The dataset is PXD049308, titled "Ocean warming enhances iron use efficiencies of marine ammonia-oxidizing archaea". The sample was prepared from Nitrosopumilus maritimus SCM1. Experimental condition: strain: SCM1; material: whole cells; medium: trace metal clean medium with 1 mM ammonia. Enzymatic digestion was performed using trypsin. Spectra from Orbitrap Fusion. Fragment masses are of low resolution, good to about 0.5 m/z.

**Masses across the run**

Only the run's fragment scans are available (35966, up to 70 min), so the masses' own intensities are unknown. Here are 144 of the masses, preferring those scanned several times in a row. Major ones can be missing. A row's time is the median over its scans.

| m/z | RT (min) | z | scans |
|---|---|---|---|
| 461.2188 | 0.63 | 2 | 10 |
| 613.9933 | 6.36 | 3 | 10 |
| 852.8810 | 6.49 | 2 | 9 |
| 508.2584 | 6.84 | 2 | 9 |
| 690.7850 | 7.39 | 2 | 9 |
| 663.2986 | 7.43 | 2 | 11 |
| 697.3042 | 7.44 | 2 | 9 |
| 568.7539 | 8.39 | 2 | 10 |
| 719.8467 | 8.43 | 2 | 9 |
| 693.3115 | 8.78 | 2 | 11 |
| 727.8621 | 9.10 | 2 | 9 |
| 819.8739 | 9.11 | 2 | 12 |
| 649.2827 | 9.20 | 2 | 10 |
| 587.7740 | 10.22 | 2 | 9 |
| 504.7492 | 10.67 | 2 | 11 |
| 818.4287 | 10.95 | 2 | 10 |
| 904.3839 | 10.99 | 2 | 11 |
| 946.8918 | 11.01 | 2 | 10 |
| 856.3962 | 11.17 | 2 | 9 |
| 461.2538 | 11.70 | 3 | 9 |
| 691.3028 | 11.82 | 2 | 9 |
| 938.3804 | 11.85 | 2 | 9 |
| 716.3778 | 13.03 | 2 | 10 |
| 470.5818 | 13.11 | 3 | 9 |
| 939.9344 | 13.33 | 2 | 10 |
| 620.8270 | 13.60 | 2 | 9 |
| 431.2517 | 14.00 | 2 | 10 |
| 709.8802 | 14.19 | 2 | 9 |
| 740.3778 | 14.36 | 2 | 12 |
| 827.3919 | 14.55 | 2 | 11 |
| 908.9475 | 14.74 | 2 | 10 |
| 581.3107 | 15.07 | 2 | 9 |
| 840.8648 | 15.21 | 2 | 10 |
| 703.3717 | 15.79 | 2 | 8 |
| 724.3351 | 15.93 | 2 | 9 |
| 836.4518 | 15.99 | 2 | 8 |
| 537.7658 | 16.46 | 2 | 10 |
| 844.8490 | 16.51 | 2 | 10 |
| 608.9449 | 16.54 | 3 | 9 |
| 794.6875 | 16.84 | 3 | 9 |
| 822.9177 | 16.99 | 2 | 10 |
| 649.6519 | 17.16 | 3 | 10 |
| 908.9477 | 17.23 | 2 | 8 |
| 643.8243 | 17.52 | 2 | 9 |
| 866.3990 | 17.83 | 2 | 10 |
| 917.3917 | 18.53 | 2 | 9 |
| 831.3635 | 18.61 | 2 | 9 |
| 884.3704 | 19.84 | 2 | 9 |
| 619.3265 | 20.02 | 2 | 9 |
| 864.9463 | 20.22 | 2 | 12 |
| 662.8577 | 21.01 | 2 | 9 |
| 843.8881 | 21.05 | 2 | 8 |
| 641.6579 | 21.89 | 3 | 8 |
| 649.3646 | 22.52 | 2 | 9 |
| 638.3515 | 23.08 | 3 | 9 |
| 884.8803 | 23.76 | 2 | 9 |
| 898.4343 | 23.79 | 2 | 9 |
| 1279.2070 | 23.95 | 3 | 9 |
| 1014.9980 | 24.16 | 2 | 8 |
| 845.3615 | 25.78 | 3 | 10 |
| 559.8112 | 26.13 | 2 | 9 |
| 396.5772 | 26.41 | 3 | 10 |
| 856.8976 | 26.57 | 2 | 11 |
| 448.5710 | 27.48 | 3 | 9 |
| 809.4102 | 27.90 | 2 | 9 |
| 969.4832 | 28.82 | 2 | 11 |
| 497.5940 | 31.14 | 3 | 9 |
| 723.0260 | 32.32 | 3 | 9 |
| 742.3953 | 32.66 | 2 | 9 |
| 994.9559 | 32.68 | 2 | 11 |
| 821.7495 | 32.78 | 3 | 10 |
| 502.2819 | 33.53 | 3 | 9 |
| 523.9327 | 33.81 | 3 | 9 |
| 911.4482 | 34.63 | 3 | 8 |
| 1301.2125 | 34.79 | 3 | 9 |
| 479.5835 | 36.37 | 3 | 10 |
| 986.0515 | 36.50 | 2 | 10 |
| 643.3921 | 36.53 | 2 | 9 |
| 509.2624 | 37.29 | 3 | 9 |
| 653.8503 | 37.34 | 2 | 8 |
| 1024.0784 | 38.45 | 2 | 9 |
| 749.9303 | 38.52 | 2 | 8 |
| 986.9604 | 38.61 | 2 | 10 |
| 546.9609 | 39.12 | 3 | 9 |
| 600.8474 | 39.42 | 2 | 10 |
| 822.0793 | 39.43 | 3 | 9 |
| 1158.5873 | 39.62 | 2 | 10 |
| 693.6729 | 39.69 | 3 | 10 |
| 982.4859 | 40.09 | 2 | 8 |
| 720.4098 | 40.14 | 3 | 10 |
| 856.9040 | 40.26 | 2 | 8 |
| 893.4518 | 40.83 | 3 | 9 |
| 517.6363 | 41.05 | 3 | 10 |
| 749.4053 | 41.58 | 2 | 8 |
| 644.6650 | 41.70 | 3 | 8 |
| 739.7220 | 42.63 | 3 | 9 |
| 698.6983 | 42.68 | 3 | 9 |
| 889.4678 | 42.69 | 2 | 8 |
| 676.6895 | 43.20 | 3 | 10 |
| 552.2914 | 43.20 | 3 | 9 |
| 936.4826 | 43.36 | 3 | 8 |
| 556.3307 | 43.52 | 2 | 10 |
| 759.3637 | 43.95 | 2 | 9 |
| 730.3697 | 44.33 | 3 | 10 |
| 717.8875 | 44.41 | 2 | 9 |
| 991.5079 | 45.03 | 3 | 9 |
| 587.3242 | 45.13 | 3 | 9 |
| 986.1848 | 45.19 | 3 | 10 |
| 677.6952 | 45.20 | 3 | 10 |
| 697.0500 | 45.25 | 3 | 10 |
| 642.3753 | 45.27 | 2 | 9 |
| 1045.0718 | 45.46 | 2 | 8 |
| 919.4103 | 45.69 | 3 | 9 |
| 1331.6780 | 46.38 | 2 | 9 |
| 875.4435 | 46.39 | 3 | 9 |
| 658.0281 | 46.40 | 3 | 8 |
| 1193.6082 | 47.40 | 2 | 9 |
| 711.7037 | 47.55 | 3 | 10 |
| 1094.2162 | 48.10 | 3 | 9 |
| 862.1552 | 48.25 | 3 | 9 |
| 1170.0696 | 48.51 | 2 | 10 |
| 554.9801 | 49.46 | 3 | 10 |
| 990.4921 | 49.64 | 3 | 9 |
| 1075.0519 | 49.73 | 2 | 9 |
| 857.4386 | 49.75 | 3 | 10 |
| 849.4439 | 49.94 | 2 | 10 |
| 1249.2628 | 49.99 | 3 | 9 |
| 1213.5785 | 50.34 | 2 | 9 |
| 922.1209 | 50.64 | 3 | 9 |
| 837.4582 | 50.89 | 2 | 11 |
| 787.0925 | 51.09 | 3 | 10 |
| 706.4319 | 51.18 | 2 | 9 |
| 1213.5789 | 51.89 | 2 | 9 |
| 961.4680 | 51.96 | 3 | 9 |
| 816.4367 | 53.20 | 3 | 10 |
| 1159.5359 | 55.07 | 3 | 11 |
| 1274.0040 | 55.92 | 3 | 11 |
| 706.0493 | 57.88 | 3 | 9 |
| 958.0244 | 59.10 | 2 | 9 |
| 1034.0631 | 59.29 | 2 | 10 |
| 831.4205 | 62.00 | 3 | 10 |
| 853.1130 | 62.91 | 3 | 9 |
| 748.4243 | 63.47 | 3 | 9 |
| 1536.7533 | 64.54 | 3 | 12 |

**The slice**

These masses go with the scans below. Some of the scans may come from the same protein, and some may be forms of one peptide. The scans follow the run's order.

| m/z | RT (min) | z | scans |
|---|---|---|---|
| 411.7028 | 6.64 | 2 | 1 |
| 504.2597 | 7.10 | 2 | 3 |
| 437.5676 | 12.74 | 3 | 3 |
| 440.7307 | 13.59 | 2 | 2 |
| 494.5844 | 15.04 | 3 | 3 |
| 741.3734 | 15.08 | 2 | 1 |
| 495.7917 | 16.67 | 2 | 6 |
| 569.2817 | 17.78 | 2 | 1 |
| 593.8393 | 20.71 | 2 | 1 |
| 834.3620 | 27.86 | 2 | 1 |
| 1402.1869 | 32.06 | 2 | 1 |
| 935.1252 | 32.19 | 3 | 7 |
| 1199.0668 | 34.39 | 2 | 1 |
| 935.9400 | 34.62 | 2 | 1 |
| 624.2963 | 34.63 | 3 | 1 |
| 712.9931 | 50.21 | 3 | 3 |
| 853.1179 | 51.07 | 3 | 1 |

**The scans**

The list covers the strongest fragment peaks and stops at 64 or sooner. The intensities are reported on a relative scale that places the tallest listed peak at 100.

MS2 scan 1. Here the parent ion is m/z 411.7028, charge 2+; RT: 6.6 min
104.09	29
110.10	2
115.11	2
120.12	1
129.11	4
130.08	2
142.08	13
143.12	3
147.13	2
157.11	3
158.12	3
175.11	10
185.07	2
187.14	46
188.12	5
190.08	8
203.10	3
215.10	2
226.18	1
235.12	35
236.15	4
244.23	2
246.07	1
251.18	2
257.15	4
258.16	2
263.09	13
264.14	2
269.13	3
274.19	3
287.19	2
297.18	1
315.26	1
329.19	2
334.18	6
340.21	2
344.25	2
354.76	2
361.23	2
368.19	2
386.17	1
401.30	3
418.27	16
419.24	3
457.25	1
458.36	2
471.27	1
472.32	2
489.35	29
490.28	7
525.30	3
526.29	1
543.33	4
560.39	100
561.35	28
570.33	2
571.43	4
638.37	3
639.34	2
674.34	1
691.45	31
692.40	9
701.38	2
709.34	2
Best match: MMAAGSVR (confidence 0.99)
From: H(+)-transporting two-sector ATPase (Nmar_1700, A9A2R9)
Ion assignments:
157.11 → y1-H2O
175.11 → y1
235.12 → a2
257.15 → y2-NH3
263.09 → b2
274.19 → y2
334.18 → b3
401.30 → y4-NH3
418.27 → y4
419.24 → y4 isotope
489.35 → y5
490.28 → y5 isotope
543.33 → y6-NH3
560.39 → y6
561.35 → y6 isotope
691.45 → y7
692.40 → y7 isotope

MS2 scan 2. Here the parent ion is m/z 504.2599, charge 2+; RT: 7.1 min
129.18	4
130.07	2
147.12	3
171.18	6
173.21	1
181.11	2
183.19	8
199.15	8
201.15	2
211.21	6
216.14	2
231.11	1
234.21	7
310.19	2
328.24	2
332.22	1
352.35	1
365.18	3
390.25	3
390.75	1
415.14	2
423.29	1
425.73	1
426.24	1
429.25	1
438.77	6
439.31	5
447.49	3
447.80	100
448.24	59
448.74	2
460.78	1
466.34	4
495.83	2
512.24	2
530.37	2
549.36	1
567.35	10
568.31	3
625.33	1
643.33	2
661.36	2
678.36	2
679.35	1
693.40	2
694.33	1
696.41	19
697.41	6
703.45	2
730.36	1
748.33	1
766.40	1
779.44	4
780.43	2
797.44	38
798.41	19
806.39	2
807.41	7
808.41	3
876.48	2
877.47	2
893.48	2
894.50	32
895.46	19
Best match: IPTETTMSK (confidence 0.99)
From: H(+)-transporting two-sector ATPase (Nmar_1700, A9A2R9)
Ion assignments:
129.18 → y1-H2O
147.12 → y1
183.19 → a2
211.21 → b2
234.21 → y2
365.18 → y3
447.80 → y8++
466.34 → y4
567.35 → y5
568.31 → y5 isotope
643.33 → b6
678.36 → y6-H2O
696.41 → y6
697.41 → y6 isotope
779.44 → y7-H2O
797.44 → y7
798.41 → y7 isotope
876.48 → y8-H2O
894.50 → y8
895.46 → y8 isotope

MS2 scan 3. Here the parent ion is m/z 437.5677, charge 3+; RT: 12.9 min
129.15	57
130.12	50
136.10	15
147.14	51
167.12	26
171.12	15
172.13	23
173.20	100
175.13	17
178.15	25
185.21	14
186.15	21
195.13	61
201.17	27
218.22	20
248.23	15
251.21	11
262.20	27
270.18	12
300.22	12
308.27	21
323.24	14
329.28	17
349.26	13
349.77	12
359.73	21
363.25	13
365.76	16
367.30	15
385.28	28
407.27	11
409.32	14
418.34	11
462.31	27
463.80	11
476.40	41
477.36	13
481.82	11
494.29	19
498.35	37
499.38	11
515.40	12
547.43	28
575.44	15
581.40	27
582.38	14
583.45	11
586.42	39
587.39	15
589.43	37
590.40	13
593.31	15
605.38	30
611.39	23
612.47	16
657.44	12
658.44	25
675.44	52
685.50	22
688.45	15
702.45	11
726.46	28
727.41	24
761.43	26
Best match: GHLADVHYSIAK (confidence 0.99)
From: H(+)-transporting two-sector ATPase (Nmar_1700, A9A2R9)
Ion assignments:
129.15 → y1-H2O
136.10 → Imm-Y
147.14 → y1
167.12 → a2
195.13 → b2
218.22 → y2
308.27 → b3
359.73 → y6++
365.76 → b7++
409.32 → y7++
418.34 → y4
494.29 → b5
547.43 → b10++
581.40 → y5
582.38 → y5 isotope
593.31 → b6

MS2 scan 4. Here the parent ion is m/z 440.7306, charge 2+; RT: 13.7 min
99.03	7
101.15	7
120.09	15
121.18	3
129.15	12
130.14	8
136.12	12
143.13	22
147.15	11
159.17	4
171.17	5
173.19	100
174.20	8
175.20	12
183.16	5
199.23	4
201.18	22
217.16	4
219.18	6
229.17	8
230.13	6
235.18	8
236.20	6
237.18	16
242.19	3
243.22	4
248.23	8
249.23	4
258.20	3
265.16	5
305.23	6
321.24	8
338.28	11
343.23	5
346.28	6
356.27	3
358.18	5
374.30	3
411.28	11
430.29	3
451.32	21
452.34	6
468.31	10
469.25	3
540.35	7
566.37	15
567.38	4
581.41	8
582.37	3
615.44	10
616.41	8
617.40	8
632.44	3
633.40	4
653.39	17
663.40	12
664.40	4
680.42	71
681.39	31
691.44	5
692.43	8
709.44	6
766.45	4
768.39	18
Best match: not identified

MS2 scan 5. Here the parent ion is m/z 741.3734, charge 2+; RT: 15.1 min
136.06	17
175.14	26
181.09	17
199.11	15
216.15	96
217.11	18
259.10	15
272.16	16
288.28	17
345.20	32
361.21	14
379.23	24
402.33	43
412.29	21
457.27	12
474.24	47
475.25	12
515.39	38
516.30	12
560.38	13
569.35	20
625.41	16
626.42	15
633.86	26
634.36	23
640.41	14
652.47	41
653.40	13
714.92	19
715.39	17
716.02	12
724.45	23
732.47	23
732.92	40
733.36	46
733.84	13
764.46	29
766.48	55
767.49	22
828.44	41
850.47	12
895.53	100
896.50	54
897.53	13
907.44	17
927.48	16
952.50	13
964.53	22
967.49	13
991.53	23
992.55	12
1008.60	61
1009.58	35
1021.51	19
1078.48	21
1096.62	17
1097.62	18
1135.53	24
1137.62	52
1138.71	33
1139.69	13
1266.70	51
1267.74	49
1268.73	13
Best match: SQEEIENHINLR (confidence 0.99)
From: H(+)-transporting two-sector ATPase (Nmar_1700, A9A2R9)
Ion assignments:
175.14 → y1
199.11 → b2-NH3
216.15 → b2
288.28 → y2
345.20 → b3
402.33 → y3
457.27 → b4-NH3
474.24 → b4
475.25 → b4 isotope
515.39 → y4
516.30 → y4 isotope
569.35 → b5-H2O
633.86 → y10++
652.47 → y5
653.40 → y5 isotope
732.47 → p-H2O++
766.48 → y6
767.49 → y6 isotope
895.53 → y7
896.50 → y7 isotope
967.49 → b8
1008.60 → y8
1009.58 → y8 isotope
1137.62 → y9
1138.71 → y9 isotope
1266.70 → y10
1267.74 → y10 isotope

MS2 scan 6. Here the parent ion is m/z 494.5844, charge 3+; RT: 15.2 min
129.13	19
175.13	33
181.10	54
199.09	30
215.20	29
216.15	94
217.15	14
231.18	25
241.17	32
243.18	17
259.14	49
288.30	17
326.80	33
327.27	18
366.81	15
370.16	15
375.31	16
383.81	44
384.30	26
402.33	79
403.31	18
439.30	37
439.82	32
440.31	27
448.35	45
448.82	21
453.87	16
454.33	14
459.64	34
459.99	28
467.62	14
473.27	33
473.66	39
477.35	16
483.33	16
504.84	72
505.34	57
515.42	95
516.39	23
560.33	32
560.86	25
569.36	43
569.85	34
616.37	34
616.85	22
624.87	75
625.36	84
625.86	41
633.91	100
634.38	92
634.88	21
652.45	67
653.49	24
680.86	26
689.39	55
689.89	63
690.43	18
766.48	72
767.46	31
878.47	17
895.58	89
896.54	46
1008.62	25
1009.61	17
Same neutral mass as scan 5, in a different charge state and at about the same time. Shared peaks include scan 5's y2, y3, y4, y5, y6, y7, y8 and y10++.
Best match: SQEEIENHINLR (confidence 0.99)
From: H(+)-transporting two-sector ATPase (Nmar_1700, A9A2R9)
Ion assignments:
175.13 → y1
199.09 → b2-NH3
216.15 → b2
288.30 → y2
326.80 → y5++
383.81 → y6++
402.33 → y3
403.31 → y3 isotope
448.35 → y7++
504.84 → y8++
515.42 → y4
516.39 → y4 isotope
569.36 → y9++ or b5-H2O
633.91 → y10++
652.45 → y5
653.49 → y5 isotope
766.48 → y6
767.46 → y6 isotope
878.47 → y7-NH3
895.58 → y7
896.54 → y7 isotope
1008.62 → y8
1009.61 → y8 isotope

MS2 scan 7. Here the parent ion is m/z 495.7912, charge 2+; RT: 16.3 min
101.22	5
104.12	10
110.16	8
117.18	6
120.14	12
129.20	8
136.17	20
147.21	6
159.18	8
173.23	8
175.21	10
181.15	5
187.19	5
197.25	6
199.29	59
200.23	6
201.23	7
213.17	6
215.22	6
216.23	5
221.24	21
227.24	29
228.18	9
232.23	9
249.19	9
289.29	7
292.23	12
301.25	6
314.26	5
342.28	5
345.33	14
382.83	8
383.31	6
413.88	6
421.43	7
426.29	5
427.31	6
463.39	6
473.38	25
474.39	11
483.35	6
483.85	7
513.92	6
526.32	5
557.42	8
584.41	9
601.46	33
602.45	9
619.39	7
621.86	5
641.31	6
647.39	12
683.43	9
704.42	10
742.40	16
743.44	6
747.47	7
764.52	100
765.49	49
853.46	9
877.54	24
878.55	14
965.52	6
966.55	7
Best match: ILYQQLGR (confidence 0.99)
From: H(+)-transporting two-sector ATPase (Nmar_1700, A9A2R9)
Ion assignments:
136.17 → Imm-Y
175.21 → y1
199.29 → a2
215.22 → y2-NH3
227.24 → b2
232.23 → y2
301.25 → y5++
345.33 → y3
382.83 → y6++
473.38 → y4
584.41 → y5-NH3
601.46 → y5
602.45 → y5 isotope
742.40 → b6-NH3
743.44 → b6-NH3 isotope
747.47 → y6-NH3
764.52 → y6
765.49 → y6 isotope
877.54 → y7
878.55 → y7 isotope

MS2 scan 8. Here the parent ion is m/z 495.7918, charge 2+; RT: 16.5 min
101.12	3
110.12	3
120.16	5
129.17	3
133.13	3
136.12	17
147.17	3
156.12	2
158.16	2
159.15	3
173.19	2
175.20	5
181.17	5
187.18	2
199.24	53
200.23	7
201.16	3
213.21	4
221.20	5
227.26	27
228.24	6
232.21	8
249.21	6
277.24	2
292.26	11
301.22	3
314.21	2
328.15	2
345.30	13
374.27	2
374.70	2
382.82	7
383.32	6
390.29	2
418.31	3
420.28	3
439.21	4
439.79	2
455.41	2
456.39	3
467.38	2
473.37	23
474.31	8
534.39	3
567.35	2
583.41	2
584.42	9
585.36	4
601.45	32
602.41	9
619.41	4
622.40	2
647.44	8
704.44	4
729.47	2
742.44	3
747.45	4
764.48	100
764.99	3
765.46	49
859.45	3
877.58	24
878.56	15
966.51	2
The same precursor as scan 7 and at about the same time. The peaks in common include scan 7's y2, y3, y4, y5, y5++, y6, y6++ and y7.
Best match: ILYQQLGR (confidence 0.99)
From: H(+)-transporting two-sector ATPase (Nmar_1700, A9A2R9)
Ion assignments:
136.12 → Imm-Y
158.16 → y1-NH3
175.20 → y1
199.24 → a2
227.26 → b2
232.21 → y2
301.22 → y5++
345.30 → y3
382.82 → y6++
390.29 → b3
455.41 → y4-H2O
456.39 → y4-NH3
473.37 → y4
474.31 → y4 isotope
583.41 → y5-H2O
584.42 → y5-NH3
585.36 → y5-NH3 isotope
601.45 → y5
602.41 → y5 isotope
742.44 → b6-NH3
747.45 → y6-NH3
764.48 → y6
877.58 → y7
878.56 → y7 isotope

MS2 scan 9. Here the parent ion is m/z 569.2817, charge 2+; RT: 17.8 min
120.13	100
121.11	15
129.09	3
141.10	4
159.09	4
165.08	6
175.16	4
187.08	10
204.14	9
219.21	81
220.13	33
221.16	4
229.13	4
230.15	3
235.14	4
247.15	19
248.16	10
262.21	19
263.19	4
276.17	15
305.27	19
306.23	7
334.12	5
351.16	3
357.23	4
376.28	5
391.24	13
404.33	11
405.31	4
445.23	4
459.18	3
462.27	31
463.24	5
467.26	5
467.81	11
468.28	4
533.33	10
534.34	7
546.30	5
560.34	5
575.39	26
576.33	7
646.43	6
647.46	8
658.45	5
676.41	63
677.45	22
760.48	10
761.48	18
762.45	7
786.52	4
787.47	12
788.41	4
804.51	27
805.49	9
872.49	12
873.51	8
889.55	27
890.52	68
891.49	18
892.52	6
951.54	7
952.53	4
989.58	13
Best match: ADFQTLAESR (confidence 0.99)
From: H(+)-transporting two-sector ATPase (Nmar_1700, A9A2R9)
Ion assignments:
120.13 → Imm-F
159.09 → a2
175.16 → y1
187.08 → b2
262.21 → y2
334.12 → b3
391.24 → y3
462.27 → y4 or b4
546.30 → b5-NH3
560.34 → p-H2O++
575.39 → y5
576.33 → y5 isotope
676.41 → y6
677.45 → y6 isotope
786.52 → y7-H2O
787.47 → y7-NH3
788.41 → y7-NH3 isotope
804.51 → y7
805.49 → y7 isotope
951.54 → y8
952.53 → y8 isotope

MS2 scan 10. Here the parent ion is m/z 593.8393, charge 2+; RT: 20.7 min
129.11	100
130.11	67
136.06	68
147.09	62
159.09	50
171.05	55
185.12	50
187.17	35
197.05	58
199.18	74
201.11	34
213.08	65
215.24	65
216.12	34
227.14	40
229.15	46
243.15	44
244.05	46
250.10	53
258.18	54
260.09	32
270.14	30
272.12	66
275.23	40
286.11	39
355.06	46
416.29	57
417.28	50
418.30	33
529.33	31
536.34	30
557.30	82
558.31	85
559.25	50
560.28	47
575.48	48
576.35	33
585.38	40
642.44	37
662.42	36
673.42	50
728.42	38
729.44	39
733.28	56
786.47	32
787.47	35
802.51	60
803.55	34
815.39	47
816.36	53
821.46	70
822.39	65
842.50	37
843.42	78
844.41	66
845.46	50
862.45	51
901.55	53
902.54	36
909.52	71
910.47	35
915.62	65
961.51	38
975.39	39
Best match: DGVIEVALDKK (confidence 0.99)
From: FAD dependent oxidoreductase (Nmar_0409, A9A5A6)
Ion assignments:
147.09 → y1
244.05 → a3
272.12 → b3
275.23 → y2
673.42 → y6
802.51 → y7
803.55 → y7 isotope
915.62 → y8

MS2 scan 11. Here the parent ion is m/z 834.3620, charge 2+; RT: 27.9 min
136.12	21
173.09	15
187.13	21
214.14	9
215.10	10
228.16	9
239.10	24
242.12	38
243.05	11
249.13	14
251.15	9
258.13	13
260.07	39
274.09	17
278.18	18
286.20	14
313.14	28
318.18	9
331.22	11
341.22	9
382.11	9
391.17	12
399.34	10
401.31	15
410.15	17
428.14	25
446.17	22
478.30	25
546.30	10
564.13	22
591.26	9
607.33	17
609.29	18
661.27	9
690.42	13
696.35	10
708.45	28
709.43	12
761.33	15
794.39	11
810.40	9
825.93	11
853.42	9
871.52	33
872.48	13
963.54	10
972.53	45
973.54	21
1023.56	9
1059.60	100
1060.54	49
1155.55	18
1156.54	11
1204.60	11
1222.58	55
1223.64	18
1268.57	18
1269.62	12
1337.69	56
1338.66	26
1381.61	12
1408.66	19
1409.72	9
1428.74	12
Best match: DGSADYSTYTESLMK (confidence 0.99)
From: FAD dependent oxidoreductase (Nmar_0409, A9A5A6)
Ion assignments:
136.12 → Imm-Y
173.09 → b2
242.12 → b3-H2O
260.07 → b3
278.18 → y2
313.14 → b4-H2O
331.22 → b4
391.17 → y3
428.14 → b5-H2O
446.17 → b5
478.30 → y4
591.26 → b6-H2O
607.33 → y5
609.29 → b6
690.42 → y6-H2O
696.35 → b7
708.45 → y6
709.43 → y6 isotope
853.42 → y7-H2O
871.52 → y7
872.48 → y7 isotope
972.53 → y8
973.54 → y8 isotope
1059.60 → y9
1060.54 → y9 isotope
1204.60 → y10-H2O
1222.58 → y10
1223.64 → y10 isotope
1337.69 → y11
1338.66 → y11 isotope
1408.66 → y12
1409.72 → y12 isotope

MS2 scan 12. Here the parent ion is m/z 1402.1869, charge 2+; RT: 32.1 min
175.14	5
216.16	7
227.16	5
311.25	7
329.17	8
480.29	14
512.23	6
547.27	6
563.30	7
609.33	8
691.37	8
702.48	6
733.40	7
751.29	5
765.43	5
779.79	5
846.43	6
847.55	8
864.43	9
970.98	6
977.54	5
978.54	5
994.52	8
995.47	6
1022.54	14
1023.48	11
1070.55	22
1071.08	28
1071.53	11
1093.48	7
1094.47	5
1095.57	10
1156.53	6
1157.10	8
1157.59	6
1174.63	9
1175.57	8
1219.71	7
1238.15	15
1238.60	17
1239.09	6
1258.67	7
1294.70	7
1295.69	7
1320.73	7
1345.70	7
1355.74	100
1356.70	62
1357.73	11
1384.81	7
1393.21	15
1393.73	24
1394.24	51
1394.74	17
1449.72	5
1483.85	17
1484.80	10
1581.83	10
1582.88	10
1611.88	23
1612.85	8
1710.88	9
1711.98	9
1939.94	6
Best match: NTIYGDSINDVQKPYTSQGIESAFR (confidence 0.99)
From: H(+)-transporting two-sector ATPase (Nmar_1700, A9A2R9)
Ion assignments:
175.14 → y1
216.16 → b2
311.25 → b3-H2O
329.17 → b3
480.29 → y4
609.33 → y5
751.29 → b7
846.43 → b8-H2O
864.43 → b8
970.98 → y17++
977.54 → y9-NH3
978.54 → b9
994.52 → y9
995.47 → y9 isotope
1070.55 → y19++
1093.48 → b10
1094.47 → b10 isotope
1095.57 → y10
1156.53 → y21++
1174.63 → b11-H2O
1238.15 → y22++
1258.67 → y11
1294.70 → y23++
1320.73 → b12
1355.74 → y12
1356.70 → y12 isotope
1393.21 → p-H2O++
1483.85 → y13
1484.80 → y13 isotope
1611.88 → y14
1612.85 → y14 isotope
1710.88 → y15
1711.98 → y15 isotope
1939.94 → y17

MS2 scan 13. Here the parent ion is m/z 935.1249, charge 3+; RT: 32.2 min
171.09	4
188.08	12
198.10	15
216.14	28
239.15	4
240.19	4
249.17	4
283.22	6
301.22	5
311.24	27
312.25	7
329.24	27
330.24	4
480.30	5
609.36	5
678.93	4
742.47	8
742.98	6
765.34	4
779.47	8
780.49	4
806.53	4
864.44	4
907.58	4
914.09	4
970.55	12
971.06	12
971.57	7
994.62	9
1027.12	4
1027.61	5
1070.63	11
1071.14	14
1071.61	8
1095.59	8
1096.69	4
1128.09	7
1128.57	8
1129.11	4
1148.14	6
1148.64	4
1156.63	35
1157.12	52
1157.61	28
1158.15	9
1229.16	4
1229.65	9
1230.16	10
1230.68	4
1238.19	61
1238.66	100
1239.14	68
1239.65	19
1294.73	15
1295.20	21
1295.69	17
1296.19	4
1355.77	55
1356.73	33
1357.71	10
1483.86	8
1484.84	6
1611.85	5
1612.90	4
Same neutral mass as scan 12, at another charge and at about the same time. The peaks in common include scan 12's y12, y13, y14, y17++, y19++, y21++, y22++ and y23++.
Best match: NTIYGDSINDVQKPYTSQGIESAFR (confidence 0.99)
From: H(+)-transporting two-sector ATPase (Nmar_1700, A9A2R9)
Ion assignments:
188.08 → a2
198.10 → b2-H2O
216.14 → b2
301.22 → a3
311.24 → b3-H2O
329.24 → b3
480.30 → y4
609.36 → y5
742.47 → y13++
779.47 → y7
780.49 → y7 isotope
806.53 → y14++
864.44 → b8
907.58 → y8
970.55 → y17++
994.62 → y9
1027.12 → y18++
1070.63 → y19++
1095.59 → y10
1096.69 → y10 isotope
1128.09 → y20++
1156.63 → y21++
1229.16 → y22-H2O++
1238.19 → y22++
1294.73 → y23++
1355.77 → y12
1356.73 → y12 isotope
1483.86 → y13
1484.84 → y13 isotope
1611.85 → y14
1612.90 → y14 isotope

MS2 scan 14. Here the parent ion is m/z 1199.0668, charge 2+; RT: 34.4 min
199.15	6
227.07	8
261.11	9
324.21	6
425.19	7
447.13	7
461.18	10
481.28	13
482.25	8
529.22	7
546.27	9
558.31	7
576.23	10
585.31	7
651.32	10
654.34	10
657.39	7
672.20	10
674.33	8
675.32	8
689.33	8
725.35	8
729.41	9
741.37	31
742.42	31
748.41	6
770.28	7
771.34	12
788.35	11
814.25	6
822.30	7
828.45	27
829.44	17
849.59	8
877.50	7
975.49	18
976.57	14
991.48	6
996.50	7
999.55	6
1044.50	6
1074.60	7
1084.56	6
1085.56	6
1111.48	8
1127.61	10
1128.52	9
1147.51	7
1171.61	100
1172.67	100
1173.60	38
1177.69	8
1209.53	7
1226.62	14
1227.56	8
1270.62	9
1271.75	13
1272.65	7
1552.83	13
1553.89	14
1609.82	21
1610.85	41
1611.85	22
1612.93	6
Best match: VDGNC(+57.02)EIGPNAVPVFSPYGYNK (confidence 0.99)
From: FAD dependent oxidoreductase (Nmar_0409, A9A5A6)
Ion assignments:
261.11 → y2
481.28 → y4
529.22 → b5-NH3
546.27 → b5
657.39 → b6-H2O
675.32 → b6
741.37 → y6
770.28 → b7-H2O
771.34 → b7-NH3
788.35 → b7
828.45 → y7
829.44 → y7 isotope
975.49 → y8
976.57 → y8 isotope
1074.60 → y9
1127.61 → b11
1128.52 → b11 isotope
1171.61 → y10
1209.53 → b12-NH3
1226.62 → b12
1227.56 → b12 isotope
1270.62 → y11
1552.83 → y14
1553.89 → y14 isotope
1609.82 → y15

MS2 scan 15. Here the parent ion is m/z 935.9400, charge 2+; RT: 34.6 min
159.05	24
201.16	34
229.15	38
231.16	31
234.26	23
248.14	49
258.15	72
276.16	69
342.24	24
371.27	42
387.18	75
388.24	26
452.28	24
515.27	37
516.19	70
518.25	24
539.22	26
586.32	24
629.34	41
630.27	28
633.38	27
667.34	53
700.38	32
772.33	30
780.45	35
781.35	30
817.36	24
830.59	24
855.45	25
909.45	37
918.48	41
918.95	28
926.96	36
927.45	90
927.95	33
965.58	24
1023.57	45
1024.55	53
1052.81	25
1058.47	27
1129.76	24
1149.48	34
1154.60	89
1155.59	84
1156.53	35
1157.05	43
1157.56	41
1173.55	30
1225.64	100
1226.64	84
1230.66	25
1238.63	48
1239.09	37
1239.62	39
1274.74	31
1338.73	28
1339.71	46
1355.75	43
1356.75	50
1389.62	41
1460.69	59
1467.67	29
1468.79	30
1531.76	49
Best match: QFQELAMNEIQSSMSK (confidence 0.99)
From: FAD dependent oxidoreductase (Nmar_0409, A9A5A6)
Ion assignments:
234.26 → y2
248.14 → a2
258.15 → b2-H2O
276.16 → b2
387.18 → b3-NH3
388.24 → b3-NH3 isotope
452.28 → y4
515.27 → b4-H2O
539.22 → y5
629.34 → b5-NH3
667.34 → y6
700.38 → b6-NH3
780.45 → y7
830.59 → b7-H2O
909.45 → y8
926.96 → p-H2O++
1023.57 → y9
1154.60 → y10
1225.64 → y11
1226.64 → y11 isotope
1338.73 → y12
1467.67 → y13
1468.79 → y13 isotope

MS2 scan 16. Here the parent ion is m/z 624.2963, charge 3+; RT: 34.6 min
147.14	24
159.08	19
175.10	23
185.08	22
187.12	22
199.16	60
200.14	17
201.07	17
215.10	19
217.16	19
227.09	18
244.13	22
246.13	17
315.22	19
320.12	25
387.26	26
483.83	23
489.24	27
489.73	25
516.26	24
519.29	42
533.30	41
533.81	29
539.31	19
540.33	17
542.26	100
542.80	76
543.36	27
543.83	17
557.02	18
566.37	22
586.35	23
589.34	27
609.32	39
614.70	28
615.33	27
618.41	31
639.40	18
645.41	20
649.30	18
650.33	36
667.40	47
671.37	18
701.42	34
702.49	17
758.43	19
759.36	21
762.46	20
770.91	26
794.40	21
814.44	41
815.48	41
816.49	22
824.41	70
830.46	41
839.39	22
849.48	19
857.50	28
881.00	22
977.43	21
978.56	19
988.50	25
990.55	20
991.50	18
Best match: QFQELAMNEIQSSMSK (confidence 0.90)
From: FAD dependent oxidoreductase (Nmar_0409, A9A5A6)
Ion assignments:
147.14 → y1
217.16 → y2-NH3
387.26 → b3-NH3
516.26 → b4-NH3
533.30 → b4
539.31 → y5
618.41 → p-H2O+++
649.30 → y6-H2O
667.40 → y6
701.42 → b12-H2O++
762.46 → y7-H2O
830.46 → b7-H2O

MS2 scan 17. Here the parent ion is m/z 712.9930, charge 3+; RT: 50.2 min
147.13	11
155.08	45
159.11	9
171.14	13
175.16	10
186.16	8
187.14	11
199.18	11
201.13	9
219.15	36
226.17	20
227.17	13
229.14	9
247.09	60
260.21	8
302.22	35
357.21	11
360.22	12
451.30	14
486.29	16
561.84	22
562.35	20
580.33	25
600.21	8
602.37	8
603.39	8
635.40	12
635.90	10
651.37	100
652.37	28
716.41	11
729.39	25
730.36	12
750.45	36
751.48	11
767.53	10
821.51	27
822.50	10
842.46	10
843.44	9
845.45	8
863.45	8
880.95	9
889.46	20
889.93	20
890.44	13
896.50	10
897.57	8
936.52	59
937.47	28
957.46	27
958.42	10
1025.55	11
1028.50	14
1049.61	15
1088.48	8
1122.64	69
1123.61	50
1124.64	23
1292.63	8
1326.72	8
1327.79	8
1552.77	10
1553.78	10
Best match: DMIPQMENELDAVAEFER (confidence 0.99)
From: H(+)-transporting two-sector ATPase (Nmar_1700, A9A2R9)
Ion assignments:
175.16 → y1
219.15 → a2
226.17 → y3++
229.14 → b2-H2O
247.09 → b2
360.22 → b3
451.30 → y3
562.35 → y4-H2O
580.33 → y4
651.37 → y5
652.37 → y5 isotope
716.41 → b6
750.45 → y6
751.48 → y6 isotope
821.51 → y7
822.50 → y7 isotope
845.45 → b7
889.46 → y15++
936.52 → y8
937.47 → y8 isotope
1049.61 → y9
1088.48 → b9
1292.63 → y11
1552.77 → y13
1553.78 → y13 isotope

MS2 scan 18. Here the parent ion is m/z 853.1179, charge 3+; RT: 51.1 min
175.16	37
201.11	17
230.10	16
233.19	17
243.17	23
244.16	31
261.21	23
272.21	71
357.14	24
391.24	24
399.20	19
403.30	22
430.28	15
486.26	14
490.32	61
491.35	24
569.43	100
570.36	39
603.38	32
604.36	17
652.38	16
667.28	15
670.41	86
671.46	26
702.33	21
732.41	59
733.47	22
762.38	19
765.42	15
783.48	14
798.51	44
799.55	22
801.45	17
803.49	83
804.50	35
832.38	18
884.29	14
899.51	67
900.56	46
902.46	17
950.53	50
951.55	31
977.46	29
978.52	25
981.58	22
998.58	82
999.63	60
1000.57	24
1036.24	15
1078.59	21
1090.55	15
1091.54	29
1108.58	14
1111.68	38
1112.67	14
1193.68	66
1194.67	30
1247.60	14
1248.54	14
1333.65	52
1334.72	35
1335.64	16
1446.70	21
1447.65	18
Best match: FWGLEESQIQDLIVTQTPTVPR (confidence 0.99)
From: H(+)-transporting two-sector ATPase (Nmar_1700, A9A2R9)
Ion assignments:
175.16 → y1
272.21 → y2
391.24 → b3
486.26 → b4-H2O
569.43 → y5
570.36 → y5 isotope
652.38 → y6-H2O
667.28 → b11++
670.41 → y6
671.46 → y6 isotope
762.38 → b6
798.51 → y7
799.55 → y7 isotope
899.51 → y8
900.56 → y8 isotope
977.46 → b8
981.58 → y9-NH3
998.58 → y9
999.63 → y9 isotope
1090.55 → b9
1111.68 → y10
1333.65 → b11
1334.72 → b11 isotope
1446.70 → b12
1447.65 → b12 isotope

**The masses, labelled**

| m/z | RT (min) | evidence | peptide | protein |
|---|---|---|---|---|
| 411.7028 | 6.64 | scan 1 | MMAAGSVR | H(+)-transporting two-sector ATPase (A9A2R9) |
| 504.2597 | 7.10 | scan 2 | IPTETTMSK | H(+)-transporting two-sector ATPase (A9A2R9) |
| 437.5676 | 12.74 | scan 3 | GHLADVHYSIAK | H(+)-transporting two-sector ATPase (A9A2R9) |
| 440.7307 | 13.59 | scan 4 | not assigned | - |
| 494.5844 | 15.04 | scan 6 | SQEEIENHINLR | H(+)-transporting two-sector ATPase (A9A2R9) |
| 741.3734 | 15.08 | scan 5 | SQEEIENHINLR | H(+)-transporting two-sector ATPase (A9A2R9) |
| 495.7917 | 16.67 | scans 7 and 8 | ILYQQLGR | H(+)-transporting two-sector ATPase (A9A2R9) |
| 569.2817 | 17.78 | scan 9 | ADFQTLAESR | H(+)-transporting two-sector ATPase (A9A2R9) |
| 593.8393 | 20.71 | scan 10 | DGVIEVALDKK | FAD dependent oxidoreductase (A9A5A6) |
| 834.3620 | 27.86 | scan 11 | DGSADYSTYTESLMK | FAD dependent oxidoreductase (A9A5A6) |
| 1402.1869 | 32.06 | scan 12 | NTIYGDSINDVQKPYTSQGIESAFR | H(+)-transporting two-sector ATPase (A9A2R9) |
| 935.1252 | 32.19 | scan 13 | NTIYGDSINDVQKPYTSQGIESAFR | H(+)-transporting two-sector ATPase (A9A2R9) |
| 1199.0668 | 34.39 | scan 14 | VDGNC(+57.02)EIGPNAVPVFSPYGYNK | FAD dependent oxidoreductase (A9A5A6) |
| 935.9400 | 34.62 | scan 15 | QFQELAMNEIQSSMSK | FAD dependent oxidoreductase (A9A5A6) |
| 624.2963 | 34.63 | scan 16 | QFQELAMNEIQSSMSK | FAD dependent oxidoreductase (A9A5A6) |
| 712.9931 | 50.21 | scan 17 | DMIPQMENELDAVAEFER | H(+)-transporting two-sector ATPase (A9A2R9) |
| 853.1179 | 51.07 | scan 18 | FWGLEESQIQDLIVTQTPTVPR | H(+)-transporting two-sector ATPase (A9A2R9) |

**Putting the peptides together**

- Scans 1, 2, 3, 5, 6, 7, 8, 9, 12, 13, 17 and 18: 9 peptides of H(+)-transporting two-sector ATPase (Nmar_1700, A9A2R9). These scans cover residues 22-31, 42-78, 110-121, 180-187, 218-239, 245-252, 265-282 and 330-338 of its 344 residues.
- Scans 10, 11, 14, 15 and 16: 4 peptides of FAD dependent oxidoreductase (Nmar_0409, A9A5A6). These scans cover residues 92-102, 150-164, 269-290 and 317-332 of its 437 residues.